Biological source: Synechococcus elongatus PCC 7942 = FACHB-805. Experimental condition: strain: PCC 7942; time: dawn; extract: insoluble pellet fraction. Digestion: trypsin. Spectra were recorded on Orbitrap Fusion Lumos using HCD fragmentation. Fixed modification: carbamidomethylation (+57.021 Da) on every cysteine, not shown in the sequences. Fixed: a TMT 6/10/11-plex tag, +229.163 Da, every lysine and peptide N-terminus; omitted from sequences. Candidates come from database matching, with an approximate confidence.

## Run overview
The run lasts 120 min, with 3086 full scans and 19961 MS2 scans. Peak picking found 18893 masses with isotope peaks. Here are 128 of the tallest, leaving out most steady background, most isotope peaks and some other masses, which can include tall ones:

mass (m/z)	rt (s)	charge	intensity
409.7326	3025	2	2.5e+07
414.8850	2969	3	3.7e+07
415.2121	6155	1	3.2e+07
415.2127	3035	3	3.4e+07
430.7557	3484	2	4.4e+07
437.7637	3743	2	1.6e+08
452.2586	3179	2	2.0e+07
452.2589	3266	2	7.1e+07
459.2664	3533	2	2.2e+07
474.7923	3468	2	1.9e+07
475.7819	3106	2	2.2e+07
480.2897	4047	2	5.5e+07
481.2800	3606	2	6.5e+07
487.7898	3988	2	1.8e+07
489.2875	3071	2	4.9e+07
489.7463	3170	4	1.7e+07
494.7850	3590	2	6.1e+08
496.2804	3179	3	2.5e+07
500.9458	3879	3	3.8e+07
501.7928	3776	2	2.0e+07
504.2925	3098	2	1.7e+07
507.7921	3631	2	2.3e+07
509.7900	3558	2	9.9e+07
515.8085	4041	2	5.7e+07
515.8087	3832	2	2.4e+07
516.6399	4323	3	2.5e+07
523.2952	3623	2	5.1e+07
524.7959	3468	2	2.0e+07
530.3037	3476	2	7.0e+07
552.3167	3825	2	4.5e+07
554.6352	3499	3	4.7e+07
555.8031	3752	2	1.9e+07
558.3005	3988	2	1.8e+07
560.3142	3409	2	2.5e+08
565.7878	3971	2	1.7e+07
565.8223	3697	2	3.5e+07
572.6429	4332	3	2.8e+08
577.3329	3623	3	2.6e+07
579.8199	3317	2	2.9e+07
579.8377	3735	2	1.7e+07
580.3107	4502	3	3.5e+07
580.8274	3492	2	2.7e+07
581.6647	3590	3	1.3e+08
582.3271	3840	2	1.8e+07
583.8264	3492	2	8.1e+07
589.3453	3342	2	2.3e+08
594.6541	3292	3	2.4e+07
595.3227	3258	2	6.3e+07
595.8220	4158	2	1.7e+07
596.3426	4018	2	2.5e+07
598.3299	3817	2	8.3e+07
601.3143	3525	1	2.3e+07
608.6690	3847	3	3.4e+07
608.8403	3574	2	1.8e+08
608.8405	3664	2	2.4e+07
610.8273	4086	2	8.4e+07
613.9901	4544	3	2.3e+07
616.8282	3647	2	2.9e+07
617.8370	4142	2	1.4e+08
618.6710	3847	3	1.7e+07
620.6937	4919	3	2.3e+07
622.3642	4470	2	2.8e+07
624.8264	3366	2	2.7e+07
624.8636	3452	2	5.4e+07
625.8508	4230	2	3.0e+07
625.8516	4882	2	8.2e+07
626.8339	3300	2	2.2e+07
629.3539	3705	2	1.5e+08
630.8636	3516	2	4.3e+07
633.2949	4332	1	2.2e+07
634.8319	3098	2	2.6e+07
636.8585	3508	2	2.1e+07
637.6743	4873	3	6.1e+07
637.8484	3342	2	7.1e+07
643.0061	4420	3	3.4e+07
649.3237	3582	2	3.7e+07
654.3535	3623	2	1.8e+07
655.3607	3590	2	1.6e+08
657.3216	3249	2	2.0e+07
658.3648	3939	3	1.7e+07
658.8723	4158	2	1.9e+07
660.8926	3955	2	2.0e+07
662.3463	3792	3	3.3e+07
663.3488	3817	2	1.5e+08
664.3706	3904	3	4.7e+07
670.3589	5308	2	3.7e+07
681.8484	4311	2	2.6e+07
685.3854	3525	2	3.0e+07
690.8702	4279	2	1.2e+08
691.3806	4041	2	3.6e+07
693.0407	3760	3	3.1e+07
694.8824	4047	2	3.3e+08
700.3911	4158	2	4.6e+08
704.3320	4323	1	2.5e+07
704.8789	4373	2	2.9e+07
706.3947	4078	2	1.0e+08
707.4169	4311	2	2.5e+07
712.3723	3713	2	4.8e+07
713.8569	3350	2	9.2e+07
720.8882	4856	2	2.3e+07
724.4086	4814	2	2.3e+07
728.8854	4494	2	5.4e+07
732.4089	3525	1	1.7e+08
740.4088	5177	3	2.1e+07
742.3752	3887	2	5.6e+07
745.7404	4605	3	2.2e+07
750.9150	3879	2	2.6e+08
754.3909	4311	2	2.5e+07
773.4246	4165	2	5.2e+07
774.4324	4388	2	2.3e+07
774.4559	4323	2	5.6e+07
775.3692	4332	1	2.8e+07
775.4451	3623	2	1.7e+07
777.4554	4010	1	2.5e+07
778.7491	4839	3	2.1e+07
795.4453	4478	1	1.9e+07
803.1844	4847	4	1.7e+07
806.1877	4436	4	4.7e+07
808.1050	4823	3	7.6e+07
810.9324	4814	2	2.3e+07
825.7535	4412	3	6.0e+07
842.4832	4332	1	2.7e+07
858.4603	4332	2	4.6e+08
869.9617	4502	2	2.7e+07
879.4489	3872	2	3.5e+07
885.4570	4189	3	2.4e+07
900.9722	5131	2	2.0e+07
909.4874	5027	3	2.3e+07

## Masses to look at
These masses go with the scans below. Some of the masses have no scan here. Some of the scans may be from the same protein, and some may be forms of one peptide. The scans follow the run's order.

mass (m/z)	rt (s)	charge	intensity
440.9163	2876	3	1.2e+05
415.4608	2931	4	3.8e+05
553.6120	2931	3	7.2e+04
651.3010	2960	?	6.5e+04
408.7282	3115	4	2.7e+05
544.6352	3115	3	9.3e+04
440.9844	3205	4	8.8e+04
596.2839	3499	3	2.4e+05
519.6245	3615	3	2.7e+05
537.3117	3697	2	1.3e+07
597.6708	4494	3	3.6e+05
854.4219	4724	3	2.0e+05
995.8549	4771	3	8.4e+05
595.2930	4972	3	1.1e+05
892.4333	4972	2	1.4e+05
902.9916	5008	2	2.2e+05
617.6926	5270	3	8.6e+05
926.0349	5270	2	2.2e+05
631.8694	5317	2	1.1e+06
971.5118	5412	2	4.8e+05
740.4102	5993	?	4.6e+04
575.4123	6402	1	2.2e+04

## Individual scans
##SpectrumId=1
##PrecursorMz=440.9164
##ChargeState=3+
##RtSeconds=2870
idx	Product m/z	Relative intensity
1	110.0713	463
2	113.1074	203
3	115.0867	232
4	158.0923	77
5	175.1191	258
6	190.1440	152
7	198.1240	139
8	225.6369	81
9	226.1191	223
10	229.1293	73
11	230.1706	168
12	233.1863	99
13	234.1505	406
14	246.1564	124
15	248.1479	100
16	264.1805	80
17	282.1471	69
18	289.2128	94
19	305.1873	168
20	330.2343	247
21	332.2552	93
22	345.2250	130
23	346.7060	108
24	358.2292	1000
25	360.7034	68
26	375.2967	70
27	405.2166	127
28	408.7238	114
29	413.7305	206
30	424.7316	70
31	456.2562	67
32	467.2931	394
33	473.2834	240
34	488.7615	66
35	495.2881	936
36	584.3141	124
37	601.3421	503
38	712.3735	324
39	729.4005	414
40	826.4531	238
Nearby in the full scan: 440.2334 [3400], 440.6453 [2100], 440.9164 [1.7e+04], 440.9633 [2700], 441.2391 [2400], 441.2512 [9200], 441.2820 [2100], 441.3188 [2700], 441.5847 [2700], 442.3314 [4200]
Annotation:
ion	m/z
H immonium	110.07
y1-NH3	158.09
y1	175.12
PQ-CO internal	198.12
PQ internal	226.12
y2-NH3	229.13
tag ion	230.17
y2	246.16
b2 2+	248.15
a1	330.23
y3	345.23
b1	358.23
b4 2+	360.70
y7-NH3 2+	405.22
y7 2+	413.73
b5 2+	424.73
y4-NH3	456.26
a2	467.29
y4	473.28
b6 2+	488.76
b2	495.29
y5-NH3	584.31
y5	601.34
y6-NH3	712.37
y6	729.40
y7	826.45
Suggested sequence: QHPQQQVAR
P(correct): 99%
Other contenders: nothing close
From: Uncharacterized protein (Synpcc7942_1889, Q31M00)

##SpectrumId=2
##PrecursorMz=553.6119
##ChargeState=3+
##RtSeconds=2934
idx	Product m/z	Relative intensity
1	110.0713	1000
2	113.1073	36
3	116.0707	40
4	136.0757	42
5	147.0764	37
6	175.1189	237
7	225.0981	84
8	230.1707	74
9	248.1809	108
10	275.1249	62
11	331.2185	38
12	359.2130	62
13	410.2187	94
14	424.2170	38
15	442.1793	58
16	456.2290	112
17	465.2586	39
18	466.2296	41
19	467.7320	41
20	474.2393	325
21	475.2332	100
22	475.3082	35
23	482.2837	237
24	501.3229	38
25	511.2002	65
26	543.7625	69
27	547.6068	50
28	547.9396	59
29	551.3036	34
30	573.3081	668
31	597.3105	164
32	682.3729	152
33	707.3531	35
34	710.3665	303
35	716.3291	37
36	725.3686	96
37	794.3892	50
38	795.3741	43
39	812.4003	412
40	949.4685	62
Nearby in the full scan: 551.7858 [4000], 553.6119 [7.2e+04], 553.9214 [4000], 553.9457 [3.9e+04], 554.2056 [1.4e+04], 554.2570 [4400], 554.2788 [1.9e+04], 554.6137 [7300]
Annotation:
ion	m/z
H immonium	110.07
y1	175.12
HS internal	225.10
tag ion	230.17
HH internal	275.12
a1	331.22
b1	359.21
b5 2+	424.22
y4-NH3	465.26
y8-H2O 2+	466.23
b6 2+	467.73
y8 2+	475.23
y4	482.28
y9 2+	543.76
precursor-H2O 3+	547.61
precursor-NH3 3+	547.94
b3	573.31
y5	597.31
a4	682.37
b4	710.37
y6	725.37
y7-H2O	794.39
y7-NH3	795.37
y7	812.40
y8	949.47
Suggested sequence: EVDHHSQN[+0.9840]GHLR
P(correct): 95%
Other contenders: nothing close
From: Uncharacterized protein (Synpcc7942_1889, Q31M00)

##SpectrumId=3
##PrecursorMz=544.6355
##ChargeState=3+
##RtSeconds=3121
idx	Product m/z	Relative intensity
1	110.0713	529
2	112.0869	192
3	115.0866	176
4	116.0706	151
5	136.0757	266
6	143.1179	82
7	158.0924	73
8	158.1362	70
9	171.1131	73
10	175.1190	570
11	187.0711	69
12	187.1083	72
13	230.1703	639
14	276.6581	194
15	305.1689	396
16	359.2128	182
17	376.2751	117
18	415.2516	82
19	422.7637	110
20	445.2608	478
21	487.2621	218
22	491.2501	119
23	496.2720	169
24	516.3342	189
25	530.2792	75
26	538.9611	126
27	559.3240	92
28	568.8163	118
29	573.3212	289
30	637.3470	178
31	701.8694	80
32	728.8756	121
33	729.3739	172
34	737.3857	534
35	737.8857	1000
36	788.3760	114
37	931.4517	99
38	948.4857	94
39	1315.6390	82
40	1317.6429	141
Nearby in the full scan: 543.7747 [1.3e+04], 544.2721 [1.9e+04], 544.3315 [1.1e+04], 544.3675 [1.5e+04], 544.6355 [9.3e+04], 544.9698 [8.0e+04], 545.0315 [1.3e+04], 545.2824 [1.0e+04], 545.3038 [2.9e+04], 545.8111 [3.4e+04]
Annotation:
ion	m/z
H immonium	110.07
R-NH3 immonium	112.09
Y immonium	136.08
y1-NH3	158.09
y1	175.12
tag ion	230.17
b1	359.21
y5 2+	422.76
y4	487.26
b2	496.27
precursor-NH3 3+	538.96
y7 2+	568.82
b5 2+	573.32
y8 2+	637.35
b4	788.38
Suggested sequence: EHYEKPSQR
P(correct): 99%
Other contenders: nothing close
From: Small ribosomal subunit protein bS21 (rpsU, Q31MB5)

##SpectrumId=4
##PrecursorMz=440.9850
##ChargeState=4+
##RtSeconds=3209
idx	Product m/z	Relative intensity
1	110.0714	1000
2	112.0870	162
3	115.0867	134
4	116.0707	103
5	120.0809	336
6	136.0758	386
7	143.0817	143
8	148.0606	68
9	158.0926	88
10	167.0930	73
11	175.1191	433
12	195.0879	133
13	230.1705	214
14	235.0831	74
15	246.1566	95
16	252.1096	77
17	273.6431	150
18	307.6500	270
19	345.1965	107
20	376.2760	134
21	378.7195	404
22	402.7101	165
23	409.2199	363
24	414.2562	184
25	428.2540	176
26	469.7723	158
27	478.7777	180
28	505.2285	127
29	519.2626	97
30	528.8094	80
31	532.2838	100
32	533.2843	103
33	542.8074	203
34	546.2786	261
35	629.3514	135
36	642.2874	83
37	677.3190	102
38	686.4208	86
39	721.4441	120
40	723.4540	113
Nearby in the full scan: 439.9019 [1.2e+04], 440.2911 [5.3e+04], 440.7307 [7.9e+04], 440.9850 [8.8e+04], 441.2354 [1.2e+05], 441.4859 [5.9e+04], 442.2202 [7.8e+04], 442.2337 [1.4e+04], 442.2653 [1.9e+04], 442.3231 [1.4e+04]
Annotation:
ion	m/z
H immonium	110.07
R-NH3 immonium	112.09
Y immonium	136.08
y1-NH3	158.09
y1	175.12
tag ion	230.17
y2	246.16
y4 2+	273.64
b5 2+	378.72
y3	409.22
b6 2+	428.25
b7-H2O 2+	469.77
b7 2+	478.78
b8 2+	542.81
y4	546.28
y5	677.32
Suggested sequence: RGQANVTQMHYAR
P(correct): 99%
Other contenders: nothing close
From: Phosphomethylpyrimidine synthase (thiC, Q31P93)

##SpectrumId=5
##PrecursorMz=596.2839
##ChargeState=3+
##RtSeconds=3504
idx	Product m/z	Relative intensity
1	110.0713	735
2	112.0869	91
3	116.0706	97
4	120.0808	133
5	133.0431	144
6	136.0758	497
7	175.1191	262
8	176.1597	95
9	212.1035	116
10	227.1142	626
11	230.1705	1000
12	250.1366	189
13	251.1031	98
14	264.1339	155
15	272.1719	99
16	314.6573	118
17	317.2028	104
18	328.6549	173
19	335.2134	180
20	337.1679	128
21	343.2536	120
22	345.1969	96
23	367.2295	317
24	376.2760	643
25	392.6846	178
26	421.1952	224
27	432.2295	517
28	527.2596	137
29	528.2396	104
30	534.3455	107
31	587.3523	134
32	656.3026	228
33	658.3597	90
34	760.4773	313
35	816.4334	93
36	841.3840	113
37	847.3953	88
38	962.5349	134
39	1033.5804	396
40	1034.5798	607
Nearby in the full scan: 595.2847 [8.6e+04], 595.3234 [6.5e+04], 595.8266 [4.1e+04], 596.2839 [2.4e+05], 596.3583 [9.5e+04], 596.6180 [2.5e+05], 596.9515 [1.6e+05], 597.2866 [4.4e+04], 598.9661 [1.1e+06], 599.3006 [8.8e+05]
Annotation:
ion	m/z
H immonium	110.07
C(cam) immonium	133.04
Y immonium	136.08
y2	227.11
tag ion	230.17
b2 2+	264.13
b3 2+	328.65
b1	367.23
b4 2+	392.68
b5 2+	421.20
b2	527.26
b7 2+	528.24
b3	656.30
b5	841.38
y7	847.40
Suggested sequence: HCEQGVDYQTIHA
P(correct): 99%
Other contenders: nothing close
From: Phosphomethylpyrimidine synthase (thiC, Q31P93)

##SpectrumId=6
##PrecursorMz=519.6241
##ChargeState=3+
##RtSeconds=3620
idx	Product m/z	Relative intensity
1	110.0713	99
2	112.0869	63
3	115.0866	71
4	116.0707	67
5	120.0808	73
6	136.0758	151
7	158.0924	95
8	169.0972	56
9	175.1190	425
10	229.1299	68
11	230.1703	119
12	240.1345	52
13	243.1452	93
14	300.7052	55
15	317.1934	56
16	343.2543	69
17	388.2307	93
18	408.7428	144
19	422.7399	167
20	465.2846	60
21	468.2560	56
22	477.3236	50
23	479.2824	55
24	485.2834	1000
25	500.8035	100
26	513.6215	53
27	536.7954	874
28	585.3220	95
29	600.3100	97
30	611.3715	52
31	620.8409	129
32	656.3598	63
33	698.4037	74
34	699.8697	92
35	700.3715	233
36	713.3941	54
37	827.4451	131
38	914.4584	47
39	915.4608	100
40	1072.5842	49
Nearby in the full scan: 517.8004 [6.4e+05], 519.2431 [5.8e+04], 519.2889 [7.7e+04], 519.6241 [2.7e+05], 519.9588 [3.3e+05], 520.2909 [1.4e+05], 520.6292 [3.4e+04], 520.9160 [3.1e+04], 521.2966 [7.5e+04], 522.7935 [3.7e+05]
Annotation:
ion	m/z
R-NH3 immonium	112.09
y1-NH3	158.09
PA internal	169.10
y1	175.12
y2-NH3	229.13
tag ion	230.17
PAA internal	240.13
y5 2+	243.15
y3	317.19
b1	343.25
y4	388.23
b5 2+	422.74
y5-NH3	468.26
b6 2+	479.28
y5	485.28
precursor-H2O 3+	513.62
b7 2+	536.80
b8 2+	585.32
y6	600.31
b3-NH3	611.37
b9 2+	620.84
b10 2+	656.36
b4-NH3	698.40
y7	713.39
b5-NH3	827.45
b7	1072.58
Suggested sequence: LRESEIDPAAAR
P(correct): 99%
Other contenders: nothing close
From: DNA topoisomerase 1 (topA, P34185)

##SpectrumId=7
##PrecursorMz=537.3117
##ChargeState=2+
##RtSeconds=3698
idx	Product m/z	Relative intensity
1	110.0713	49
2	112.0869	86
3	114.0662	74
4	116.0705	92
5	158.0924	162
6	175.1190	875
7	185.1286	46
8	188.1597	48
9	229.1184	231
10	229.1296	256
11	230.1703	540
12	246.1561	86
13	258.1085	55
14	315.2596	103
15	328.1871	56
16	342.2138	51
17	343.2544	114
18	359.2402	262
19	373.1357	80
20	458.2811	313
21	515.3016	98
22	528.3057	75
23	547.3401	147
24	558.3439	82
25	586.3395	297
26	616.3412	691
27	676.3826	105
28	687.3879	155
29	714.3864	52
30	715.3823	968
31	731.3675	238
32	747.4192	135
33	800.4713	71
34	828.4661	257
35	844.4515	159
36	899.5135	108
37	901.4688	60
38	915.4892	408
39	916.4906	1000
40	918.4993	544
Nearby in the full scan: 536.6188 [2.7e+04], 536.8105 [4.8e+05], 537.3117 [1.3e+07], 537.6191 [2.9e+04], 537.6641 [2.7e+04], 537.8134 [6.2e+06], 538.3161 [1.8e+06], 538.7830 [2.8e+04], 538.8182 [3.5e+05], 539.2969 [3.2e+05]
Annotation:
ion	m/z
R-NH3 immonium	112.09
y1-NH3	158.09
y1	175.12
IA internal	185.13
y2-NH3	229.13
tag ion	230.17
y2	246.16
GAE internal	258.11
a1	315.26
y3-NH3	342.21
b1	343.25
y3	359.24
N[+0.9840]GAE internal	373.14
b2	458.28
b3	515.30
precursor-H2O 2+	528.31
a4	558.34
b4	586.34
y6	616.34
a5	687.39
b5	715.38
y7	731.37
a6	800.47
b6	828.47
Suggested sequence: LN[+0.9840]GAEIAR
P(correct): 99%
Other contenders: nothing close
From: Small ribosomal subunit protein uS3 (rpsC, Q31L13)

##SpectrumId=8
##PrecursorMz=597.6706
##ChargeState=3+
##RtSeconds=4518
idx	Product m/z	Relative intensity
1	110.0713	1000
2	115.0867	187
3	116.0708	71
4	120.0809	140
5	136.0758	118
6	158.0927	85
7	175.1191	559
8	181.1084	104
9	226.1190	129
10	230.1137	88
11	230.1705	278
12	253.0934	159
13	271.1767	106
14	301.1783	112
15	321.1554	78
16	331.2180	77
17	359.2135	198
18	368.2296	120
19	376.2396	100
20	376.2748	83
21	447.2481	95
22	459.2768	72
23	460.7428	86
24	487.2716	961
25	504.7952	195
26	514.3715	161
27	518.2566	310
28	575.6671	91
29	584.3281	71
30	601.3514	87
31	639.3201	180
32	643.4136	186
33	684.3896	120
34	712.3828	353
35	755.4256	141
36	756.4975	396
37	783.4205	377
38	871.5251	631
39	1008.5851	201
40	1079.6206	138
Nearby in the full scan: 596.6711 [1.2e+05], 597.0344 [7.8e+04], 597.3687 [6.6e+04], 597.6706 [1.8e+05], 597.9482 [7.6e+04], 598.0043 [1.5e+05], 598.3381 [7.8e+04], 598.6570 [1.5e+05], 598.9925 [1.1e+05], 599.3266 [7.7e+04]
Annotation:
ion	m/z
H immonium	110.07
y1-NH3	158.09
y1	175.12
QP internal	226.12
tag ion	230.17
HD internal	253.09
y2-NH3	271.18
a1	331.22
b1	359.21
a2	459.28
b6 2+	460.74
b2	487.27
y8 2+	504.80
y4	514.37
b7 2+	518.26
b3	584.33
b9 2+	639.32
y5	643.41
a4	684.39
b4	712.38
a5	755.43
y6	756.50
b5	783.42
y7	871.53
y8	1008.59
y9	1079.62
Suggested sequence: EQPQAHDLELLLR
P(correct): 99%
Other contenders: nothing close
From: DNA 3'-5' helicase (Synpcc7942_1157, Q31P32)

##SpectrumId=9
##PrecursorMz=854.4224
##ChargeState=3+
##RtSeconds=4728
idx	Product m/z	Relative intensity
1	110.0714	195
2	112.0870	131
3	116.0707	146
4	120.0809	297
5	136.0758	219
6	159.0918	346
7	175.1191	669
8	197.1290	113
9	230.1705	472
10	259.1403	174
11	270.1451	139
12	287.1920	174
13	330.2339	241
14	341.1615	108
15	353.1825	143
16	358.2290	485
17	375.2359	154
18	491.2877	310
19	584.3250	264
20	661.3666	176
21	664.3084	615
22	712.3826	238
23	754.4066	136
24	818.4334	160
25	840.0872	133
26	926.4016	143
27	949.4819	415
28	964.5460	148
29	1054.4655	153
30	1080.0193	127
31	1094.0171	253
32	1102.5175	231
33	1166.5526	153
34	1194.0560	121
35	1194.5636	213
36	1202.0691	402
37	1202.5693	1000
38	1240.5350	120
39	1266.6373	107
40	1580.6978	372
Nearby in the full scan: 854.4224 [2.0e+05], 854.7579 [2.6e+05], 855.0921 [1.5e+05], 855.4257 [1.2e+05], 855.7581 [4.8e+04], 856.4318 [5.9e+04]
Annotation:
ion	m/z
R-NH3 immonium	112.09
F immonium	120.08
W immonium	159.09
y1	175.12
tag ion	230.17
y2-NH3	259.14
b1	287.19
a2	330.23
PGW internal	341.16
b2	358.23
y3	375.24
b7 2+	491.29
b4	584.33
b10 2+	661.37
y5	664.31
b5	712.38
b11 2+	754.41
b12 2+	818.43
y7	926.40
b14 2+	949.48
b7-NH3	964.55
y8	1054.47
b16 2+	1094.02
y17 2+	1102.52
y9	1240.54
y12	1580.70
Suggested sequence: GAPEQLRPGWWQFDCEVTR
P(correct): 99%
Other contenders: nothing close
From: Uncharacterized protein (Synpcc7942_2002, Q31LN7)

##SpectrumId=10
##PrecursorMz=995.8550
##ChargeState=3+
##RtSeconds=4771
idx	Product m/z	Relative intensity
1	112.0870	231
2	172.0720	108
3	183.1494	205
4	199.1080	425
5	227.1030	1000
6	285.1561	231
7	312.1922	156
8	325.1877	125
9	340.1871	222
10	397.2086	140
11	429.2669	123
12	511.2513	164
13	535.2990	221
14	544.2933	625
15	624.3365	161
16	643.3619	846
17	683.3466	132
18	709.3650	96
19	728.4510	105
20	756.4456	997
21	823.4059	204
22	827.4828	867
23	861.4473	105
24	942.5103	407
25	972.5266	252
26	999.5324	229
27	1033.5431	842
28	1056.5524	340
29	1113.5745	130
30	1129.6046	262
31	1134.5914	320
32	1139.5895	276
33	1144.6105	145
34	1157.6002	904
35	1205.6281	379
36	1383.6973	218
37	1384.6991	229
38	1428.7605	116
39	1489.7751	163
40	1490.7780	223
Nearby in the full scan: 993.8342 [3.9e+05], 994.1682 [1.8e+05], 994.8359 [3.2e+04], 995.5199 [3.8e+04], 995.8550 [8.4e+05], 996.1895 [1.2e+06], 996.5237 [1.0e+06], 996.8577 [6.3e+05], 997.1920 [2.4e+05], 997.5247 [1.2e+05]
Annotation:
ion	m/z
R-NH3 immonium	112.09
IGN internal	285.16
TPI internal	312.19
PIN internal	325.19
PEI internal	340.19
PEIG internal	397.21
b2	429.27
PEIGN internal	511.25
b3	544.29
PEIGNL internal	624.34
b4	643.36
a5	728.45
b5	756.45
b6	827.48
b10-NH3	1139.59
Suggested sequence: AQDVIANGGTPEIGNLATPINSSP[+15.9949]FTR
P(correct): 15%
Other contenders: AQDVIANGGTPEIGNLATP[+15.9949]INSSPFTR - 15%
The site of the modification is ambiguous.
From: Photosystem I reaction center subunit XI (psaL, P95822), if the peptide is right

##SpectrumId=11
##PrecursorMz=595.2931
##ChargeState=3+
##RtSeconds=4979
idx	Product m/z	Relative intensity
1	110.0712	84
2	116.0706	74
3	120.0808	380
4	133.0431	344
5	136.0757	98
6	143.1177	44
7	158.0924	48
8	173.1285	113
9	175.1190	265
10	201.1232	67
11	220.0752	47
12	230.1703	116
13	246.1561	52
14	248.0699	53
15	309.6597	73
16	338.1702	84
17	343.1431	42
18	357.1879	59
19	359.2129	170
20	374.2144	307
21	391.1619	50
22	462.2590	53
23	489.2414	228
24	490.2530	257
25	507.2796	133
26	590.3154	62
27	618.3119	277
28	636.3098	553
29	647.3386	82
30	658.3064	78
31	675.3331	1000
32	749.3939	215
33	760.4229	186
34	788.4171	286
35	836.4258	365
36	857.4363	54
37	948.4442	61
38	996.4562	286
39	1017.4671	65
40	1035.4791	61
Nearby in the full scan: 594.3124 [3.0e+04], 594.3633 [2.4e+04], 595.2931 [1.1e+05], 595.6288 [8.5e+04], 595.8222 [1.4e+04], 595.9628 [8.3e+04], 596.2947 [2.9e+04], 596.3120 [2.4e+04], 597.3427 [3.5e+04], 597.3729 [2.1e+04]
Annotation:
ion	m/z
F immonium	120.08
C(cam) immonium	133.04
y1-NH3	158.09
SL-CO internal	173.13
y1	175.12
SL internal	201.12
CS-CO internal	220.08
tag ion	230.17
y2	246.16
CS internal	248.07
y3-NH3	357.19
b1	359.21
y3	374.21
FDQ internal	391.16
a2	462.26
y4	489.24
b2	490.25
a3	590.32
b3	618.31
y5	636.31
a4	647.34
b4-NH3	658.31
b4	675.33
y6	749.39
a5	760.42
b5	788.42
y7	836.43
b6	948.44
y8	996.46
b7-H2O	1017.47
b7	1035.48
Suggested sequence: EMQGLCSLFDQAR
P(correct): 99%
Other contenders: nothing close
From: Adaptive-response sensory kinase SasA (sasA, Q06904)

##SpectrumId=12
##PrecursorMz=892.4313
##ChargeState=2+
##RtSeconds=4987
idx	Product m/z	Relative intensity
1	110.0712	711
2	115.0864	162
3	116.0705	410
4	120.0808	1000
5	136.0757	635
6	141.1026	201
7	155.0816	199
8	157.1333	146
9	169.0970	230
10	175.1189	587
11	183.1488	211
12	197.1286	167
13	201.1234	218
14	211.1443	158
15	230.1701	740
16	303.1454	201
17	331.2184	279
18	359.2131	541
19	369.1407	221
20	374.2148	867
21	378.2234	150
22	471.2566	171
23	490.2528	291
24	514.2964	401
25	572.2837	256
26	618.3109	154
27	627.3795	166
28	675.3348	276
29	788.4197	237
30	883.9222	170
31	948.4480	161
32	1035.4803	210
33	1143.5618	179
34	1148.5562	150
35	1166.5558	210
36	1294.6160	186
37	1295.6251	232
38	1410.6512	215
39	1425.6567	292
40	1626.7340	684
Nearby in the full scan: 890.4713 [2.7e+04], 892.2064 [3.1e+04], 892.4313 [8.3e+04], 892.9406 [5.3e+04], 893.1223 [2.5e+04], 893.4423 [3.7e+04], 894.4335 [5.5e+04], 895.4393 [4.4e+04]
Same neutral mass as scan 11, in a different charge state and at about the same time. Shared peaks include scan 11's b2, b3, b4, b5, b6, b7, y1 and y3.
Annotation:
ion	m/z
F immonium	120.08
y1	175.12
SL internal	201.12
tag ion	230.17
a1	331.22
b1	359.21
y3	374.21
b2	490.25
b3	618.31
b4	675.33
b5	788.42
precursor-NH3 2+	883.92
b6	948.45
b7	1035.48
b8	1148.56
y10	1166.56
y11	1294.62
b9	1295.63
b10	1410.65
y12	1425.66
Suggested sequence: EMQGLCSLFDQAR
P(correct): 90%
Other contenders: nothing close
From: Adaptive-response sensory kinase SasA (sasA, Q06904)

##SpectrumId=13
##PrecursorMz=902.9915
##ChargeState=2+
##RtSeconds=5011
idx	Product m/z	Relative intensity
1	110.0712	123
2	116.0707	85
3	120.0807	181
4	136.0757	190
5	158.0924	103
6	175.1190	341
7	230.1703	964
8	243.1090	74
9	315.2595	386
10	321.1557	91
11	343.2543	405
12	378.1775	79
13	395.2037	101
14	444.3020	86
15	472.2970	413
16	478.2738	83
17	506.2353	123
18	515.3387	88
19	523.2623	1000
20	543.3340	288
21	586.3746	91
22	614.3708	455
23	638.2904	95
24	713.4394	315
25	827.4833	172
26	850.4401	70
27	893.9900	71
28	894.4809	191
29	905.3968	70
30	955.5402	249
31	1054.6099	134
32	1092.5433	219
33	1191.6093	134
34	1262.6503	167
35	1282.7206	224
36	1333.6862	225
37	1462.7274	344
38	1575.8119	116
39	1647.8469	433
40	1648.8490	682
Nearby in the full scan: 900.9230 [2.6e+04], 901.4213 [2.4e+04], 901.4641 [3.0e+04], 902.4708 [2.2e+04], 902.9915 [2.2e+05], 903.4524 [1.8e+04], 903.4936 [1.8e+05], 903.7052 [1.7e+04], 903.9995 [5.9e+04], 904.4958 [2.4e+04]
Annotation:
ion	m/z
Y immonium	136.08
y1-NH3	158.09
y1	175.12
tag ion	230.17
NQ internal	243.11
a1	315.26
y2-NH3	321.16
b1	343.25
y3-NH3	378.18
y3	395.20
a2	444.30
b2	472.30
y4-NH3	506.24
a3	515.34
y4	523.26
b3	543.33
a4	586.37
b4	614.37
y5	638.29
b5	713.44
b6	827.48
y7	850.44
precursor-H2O 2+	893.99
precursor-NH3 2+	894.48
b7	955.54
b8	1054.61
y9	1092.54
y10	1191.61
y11	1262.65
b10	1282.72
y12	1333.69
y13	1462.73
Suggested sequence: IEAAVNQVLDQGYR
P(correct): 99%
Other contenders: nothing close
From: 3-isopropylmalate dehydrogenase (leuB, Q31N34)

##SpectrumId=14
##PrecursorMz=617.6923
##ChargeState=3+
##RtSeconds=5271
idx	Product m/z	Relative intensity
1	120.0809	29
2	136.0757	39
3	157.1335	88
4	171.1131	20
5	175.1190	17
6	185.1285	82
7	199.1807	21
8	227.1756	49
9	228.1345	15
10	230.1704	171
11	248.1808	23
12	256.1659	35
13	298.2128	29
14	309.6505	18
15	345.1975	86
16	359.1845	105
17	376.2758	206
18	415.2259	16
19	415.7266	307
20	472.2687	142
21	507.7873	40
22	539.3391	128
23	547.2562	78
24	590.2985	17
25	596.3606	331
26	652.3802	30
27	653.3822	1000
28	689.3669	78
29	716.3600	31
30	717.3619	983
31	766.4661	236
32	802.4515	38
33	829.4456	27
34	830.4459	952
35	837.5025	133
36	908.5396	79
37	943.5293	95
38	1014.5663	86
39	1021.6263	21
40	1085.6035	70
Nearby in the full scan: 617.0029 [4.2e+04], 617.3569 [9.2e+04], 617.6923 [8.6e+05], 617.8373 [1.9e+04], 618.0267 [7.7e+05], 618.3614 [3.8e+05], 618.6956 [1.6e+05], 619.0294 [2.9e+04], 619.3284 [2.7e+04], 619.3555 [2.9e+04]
Annotation:
ion	m/z
Y immonium	136.08
LA-CO internal	157.13
AV internal	171.11
LA internal	185.13
LL-CO internal	199.18
LL internal	227.18
IGG internal	228.13
tag ion	230.17
LAA internal	256.17
LLA internal	298.21
b1	345.20
y1	376.28
y2	539.34
b3	547.26
y3	596.36
y4	653.38
a5	689.37
b5	717.36
y5	766.47
a6	802.45
b6	830.45
y6	837.50
y7	908.54
b7	943.53
b8	1014.57
y8	1021.63
b9	1085.60
Suggested sequence: N[+0.9840]SDAVLLAAIGGYK
P(correct): 99%
Other contenders: nothing close
From: 3-isopropylmalate dehydrogenase (leuB, Q31N34)

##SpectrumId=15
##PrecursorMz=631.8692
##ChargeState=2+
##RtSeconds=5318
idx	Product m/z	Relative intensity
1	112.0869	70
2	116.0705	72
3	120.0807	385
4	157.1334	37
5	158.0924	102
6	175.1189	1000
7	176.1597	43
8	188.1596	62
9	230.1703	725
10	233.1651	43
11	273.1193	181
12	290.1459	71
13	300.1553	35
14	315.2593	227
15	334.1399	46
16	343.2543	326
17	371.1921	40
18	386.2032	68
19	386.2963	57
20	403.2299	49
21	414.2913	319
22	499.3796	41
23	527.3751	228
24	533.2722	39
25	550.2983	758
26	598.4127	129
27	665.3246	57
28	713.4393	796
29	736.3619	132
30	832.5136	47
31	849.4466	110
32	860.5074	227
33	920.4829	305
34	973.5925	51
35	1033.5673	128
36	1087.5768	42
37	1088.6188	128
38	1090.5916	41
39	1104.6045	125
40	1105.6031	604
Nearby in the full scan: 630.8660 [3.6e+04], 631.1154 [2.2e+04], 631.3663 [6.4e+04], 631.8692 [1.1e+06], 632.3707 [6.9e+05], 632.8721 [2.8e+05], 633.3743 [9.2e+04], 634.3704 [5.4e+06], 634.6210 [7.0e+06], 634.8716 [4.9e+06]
Annotation:
ion	m/z
R-NH3 immonium	112.09
F immonium	120.08
y1-NH3	158.09
y1	175.12
tag ion	230.17
y2-NH3	273.12
y2	290.15
IAD internal	300.16
a1	315.26
ADF internal	334.14
b1	343.25
AIAD internal	371.19
y3-NH3	386.20
a2	386.30
y3	403.23
b2	414.29
a3	499.38
b3	527.38
y4-NH3	533.27
y4	550.30
b4	598.41
y5	665.32
b5	713.44
y6	736.36
a6	832.51
y7	849.45
b6	860.51
y8	920.48
b7	973.59
b8	1088.62
Suggested sequence: LAIADFLDR
P(correct): 99%
Other contenders: nothing close
From: Ribonuclease 3 (rnc, Q31MP4)

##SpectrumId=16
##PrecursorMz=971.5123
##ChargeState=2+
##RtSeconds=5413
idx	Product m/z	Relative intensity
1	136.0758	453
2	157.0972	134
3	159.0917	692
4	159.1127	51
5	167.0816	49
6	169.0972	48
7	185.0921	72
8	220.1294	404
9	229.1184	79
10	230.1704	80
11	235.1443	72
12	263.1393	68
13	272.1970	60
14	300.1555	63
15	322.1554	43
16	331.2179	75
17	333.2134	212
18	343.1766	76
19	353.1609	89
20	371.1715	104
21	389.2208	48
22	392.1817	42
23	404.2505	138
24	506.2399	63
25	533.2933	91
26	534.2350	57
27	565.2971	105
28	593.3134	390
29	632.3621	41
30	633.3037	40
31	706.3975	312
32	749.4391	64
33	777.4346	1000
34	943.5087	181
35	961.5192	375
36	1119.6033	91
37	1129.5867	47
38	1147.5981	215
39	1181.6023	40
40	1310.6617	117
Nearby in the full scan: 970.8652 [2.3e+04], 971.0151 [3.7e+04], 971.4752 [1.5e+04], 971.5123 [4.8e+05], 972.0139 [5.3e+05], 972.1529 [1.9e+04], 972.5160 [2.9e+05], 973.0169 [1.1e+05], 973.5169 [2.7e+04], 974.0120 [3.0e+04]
Annotation:
ion	m/z
tag ion	230.17
b1	331.22
b3	533.29
b4	632.36
y12	1310.66
Suggested sequence: TDSVHLSQQAIEAARS
P(correct): 60%
Other contenders: nothing close
From: DNA topoisomerase 1 (topA, P34185), if the peptide is right

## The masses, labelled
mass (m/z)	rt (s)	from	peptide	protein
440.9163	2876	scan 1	QHPQQQVAR	Uncharacterized protein (Q31M00)
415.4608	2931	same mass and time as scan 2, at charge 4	EVDHHSQN[+0.9840]GHLR	Uncharacterized protein (Q31M00)
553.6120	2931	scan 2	EVDHHSQN[+0.9840]GHLR	Uncharacterized protein (Q31M00)
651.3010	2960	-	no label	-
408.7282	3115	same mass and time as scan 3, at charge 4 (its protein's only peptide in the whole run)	EHYEKPSQR	rpsU (rests on one peptide)
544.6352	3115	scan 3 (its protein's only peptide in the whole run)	EHYEKPSQR	rpsU (rests on one peptide)
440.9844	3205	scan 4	RGQANVTQMHYAR	thiC
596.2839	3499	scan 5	HCEQGVDYQTIHA	thiC
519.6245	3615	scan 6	LRESEIDPAAAR	topA
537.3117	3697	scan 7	LN[+0.9840]GAEIAR	rpsC
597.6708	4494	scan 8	EQPQAHDLELLLR	DNA 3'-5' helicase (Q31P32)
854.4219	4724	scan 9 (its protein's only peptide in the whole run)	GAPEQLRPGWWQFDCEVTR	Uncharacterized protein (Q31LN7) (rests on one peptide)
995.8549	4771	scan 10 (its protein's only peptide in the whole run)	AQDVIANGGTPEIGNLATPINSSP[+15.9949]FTR (only a guess)	psaL, if the peptide is right (rests on one peptide)
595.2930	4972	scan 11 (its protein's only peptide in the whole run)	EMQGLCSLFDQAR	sasA (rests on one peptide)
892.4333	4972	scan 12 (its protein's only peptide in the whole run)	EMQGLCSLFDQAR	sasA (rests on one peptide)
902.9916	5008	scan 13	IEAAVNQVLDQGYR	leuB
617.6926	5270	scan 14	N[+0.9840]SDAVLLAAIGGYK	leuB
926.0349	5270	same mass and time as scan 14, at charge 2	N[+0.9840]SDAVLLAAIGGYK	leuB
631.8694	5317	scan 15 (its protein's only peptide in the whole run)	LAIADFLDR	rnc (rests on one peptide)
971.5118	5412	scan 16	TDSVHLSQQAIEAARS (uncertain)	topA, if the peptide is right
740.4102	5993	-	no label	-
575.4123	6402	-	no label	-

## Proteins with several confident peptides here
- Scans 1 and 2: 2 peptides of Uncharacterized protein (Synpcc7942_1889, Q31M00). These scans cover residues 93-104 and 393-401 of its 531 residues.
- Scans 4 and 5: 2 peptides of Phosphomethylpyrimidine synthase (thiC, Q31P93). These scans cover residues 10-22 and 164-176 of its 456 residues.
- Scans 13 and 14: 2 peptides of 3-isopropylmalate dehydrogenase (leuB, Q31N34). These scans cover residues 67-80 and 321-334 of its 365 residues.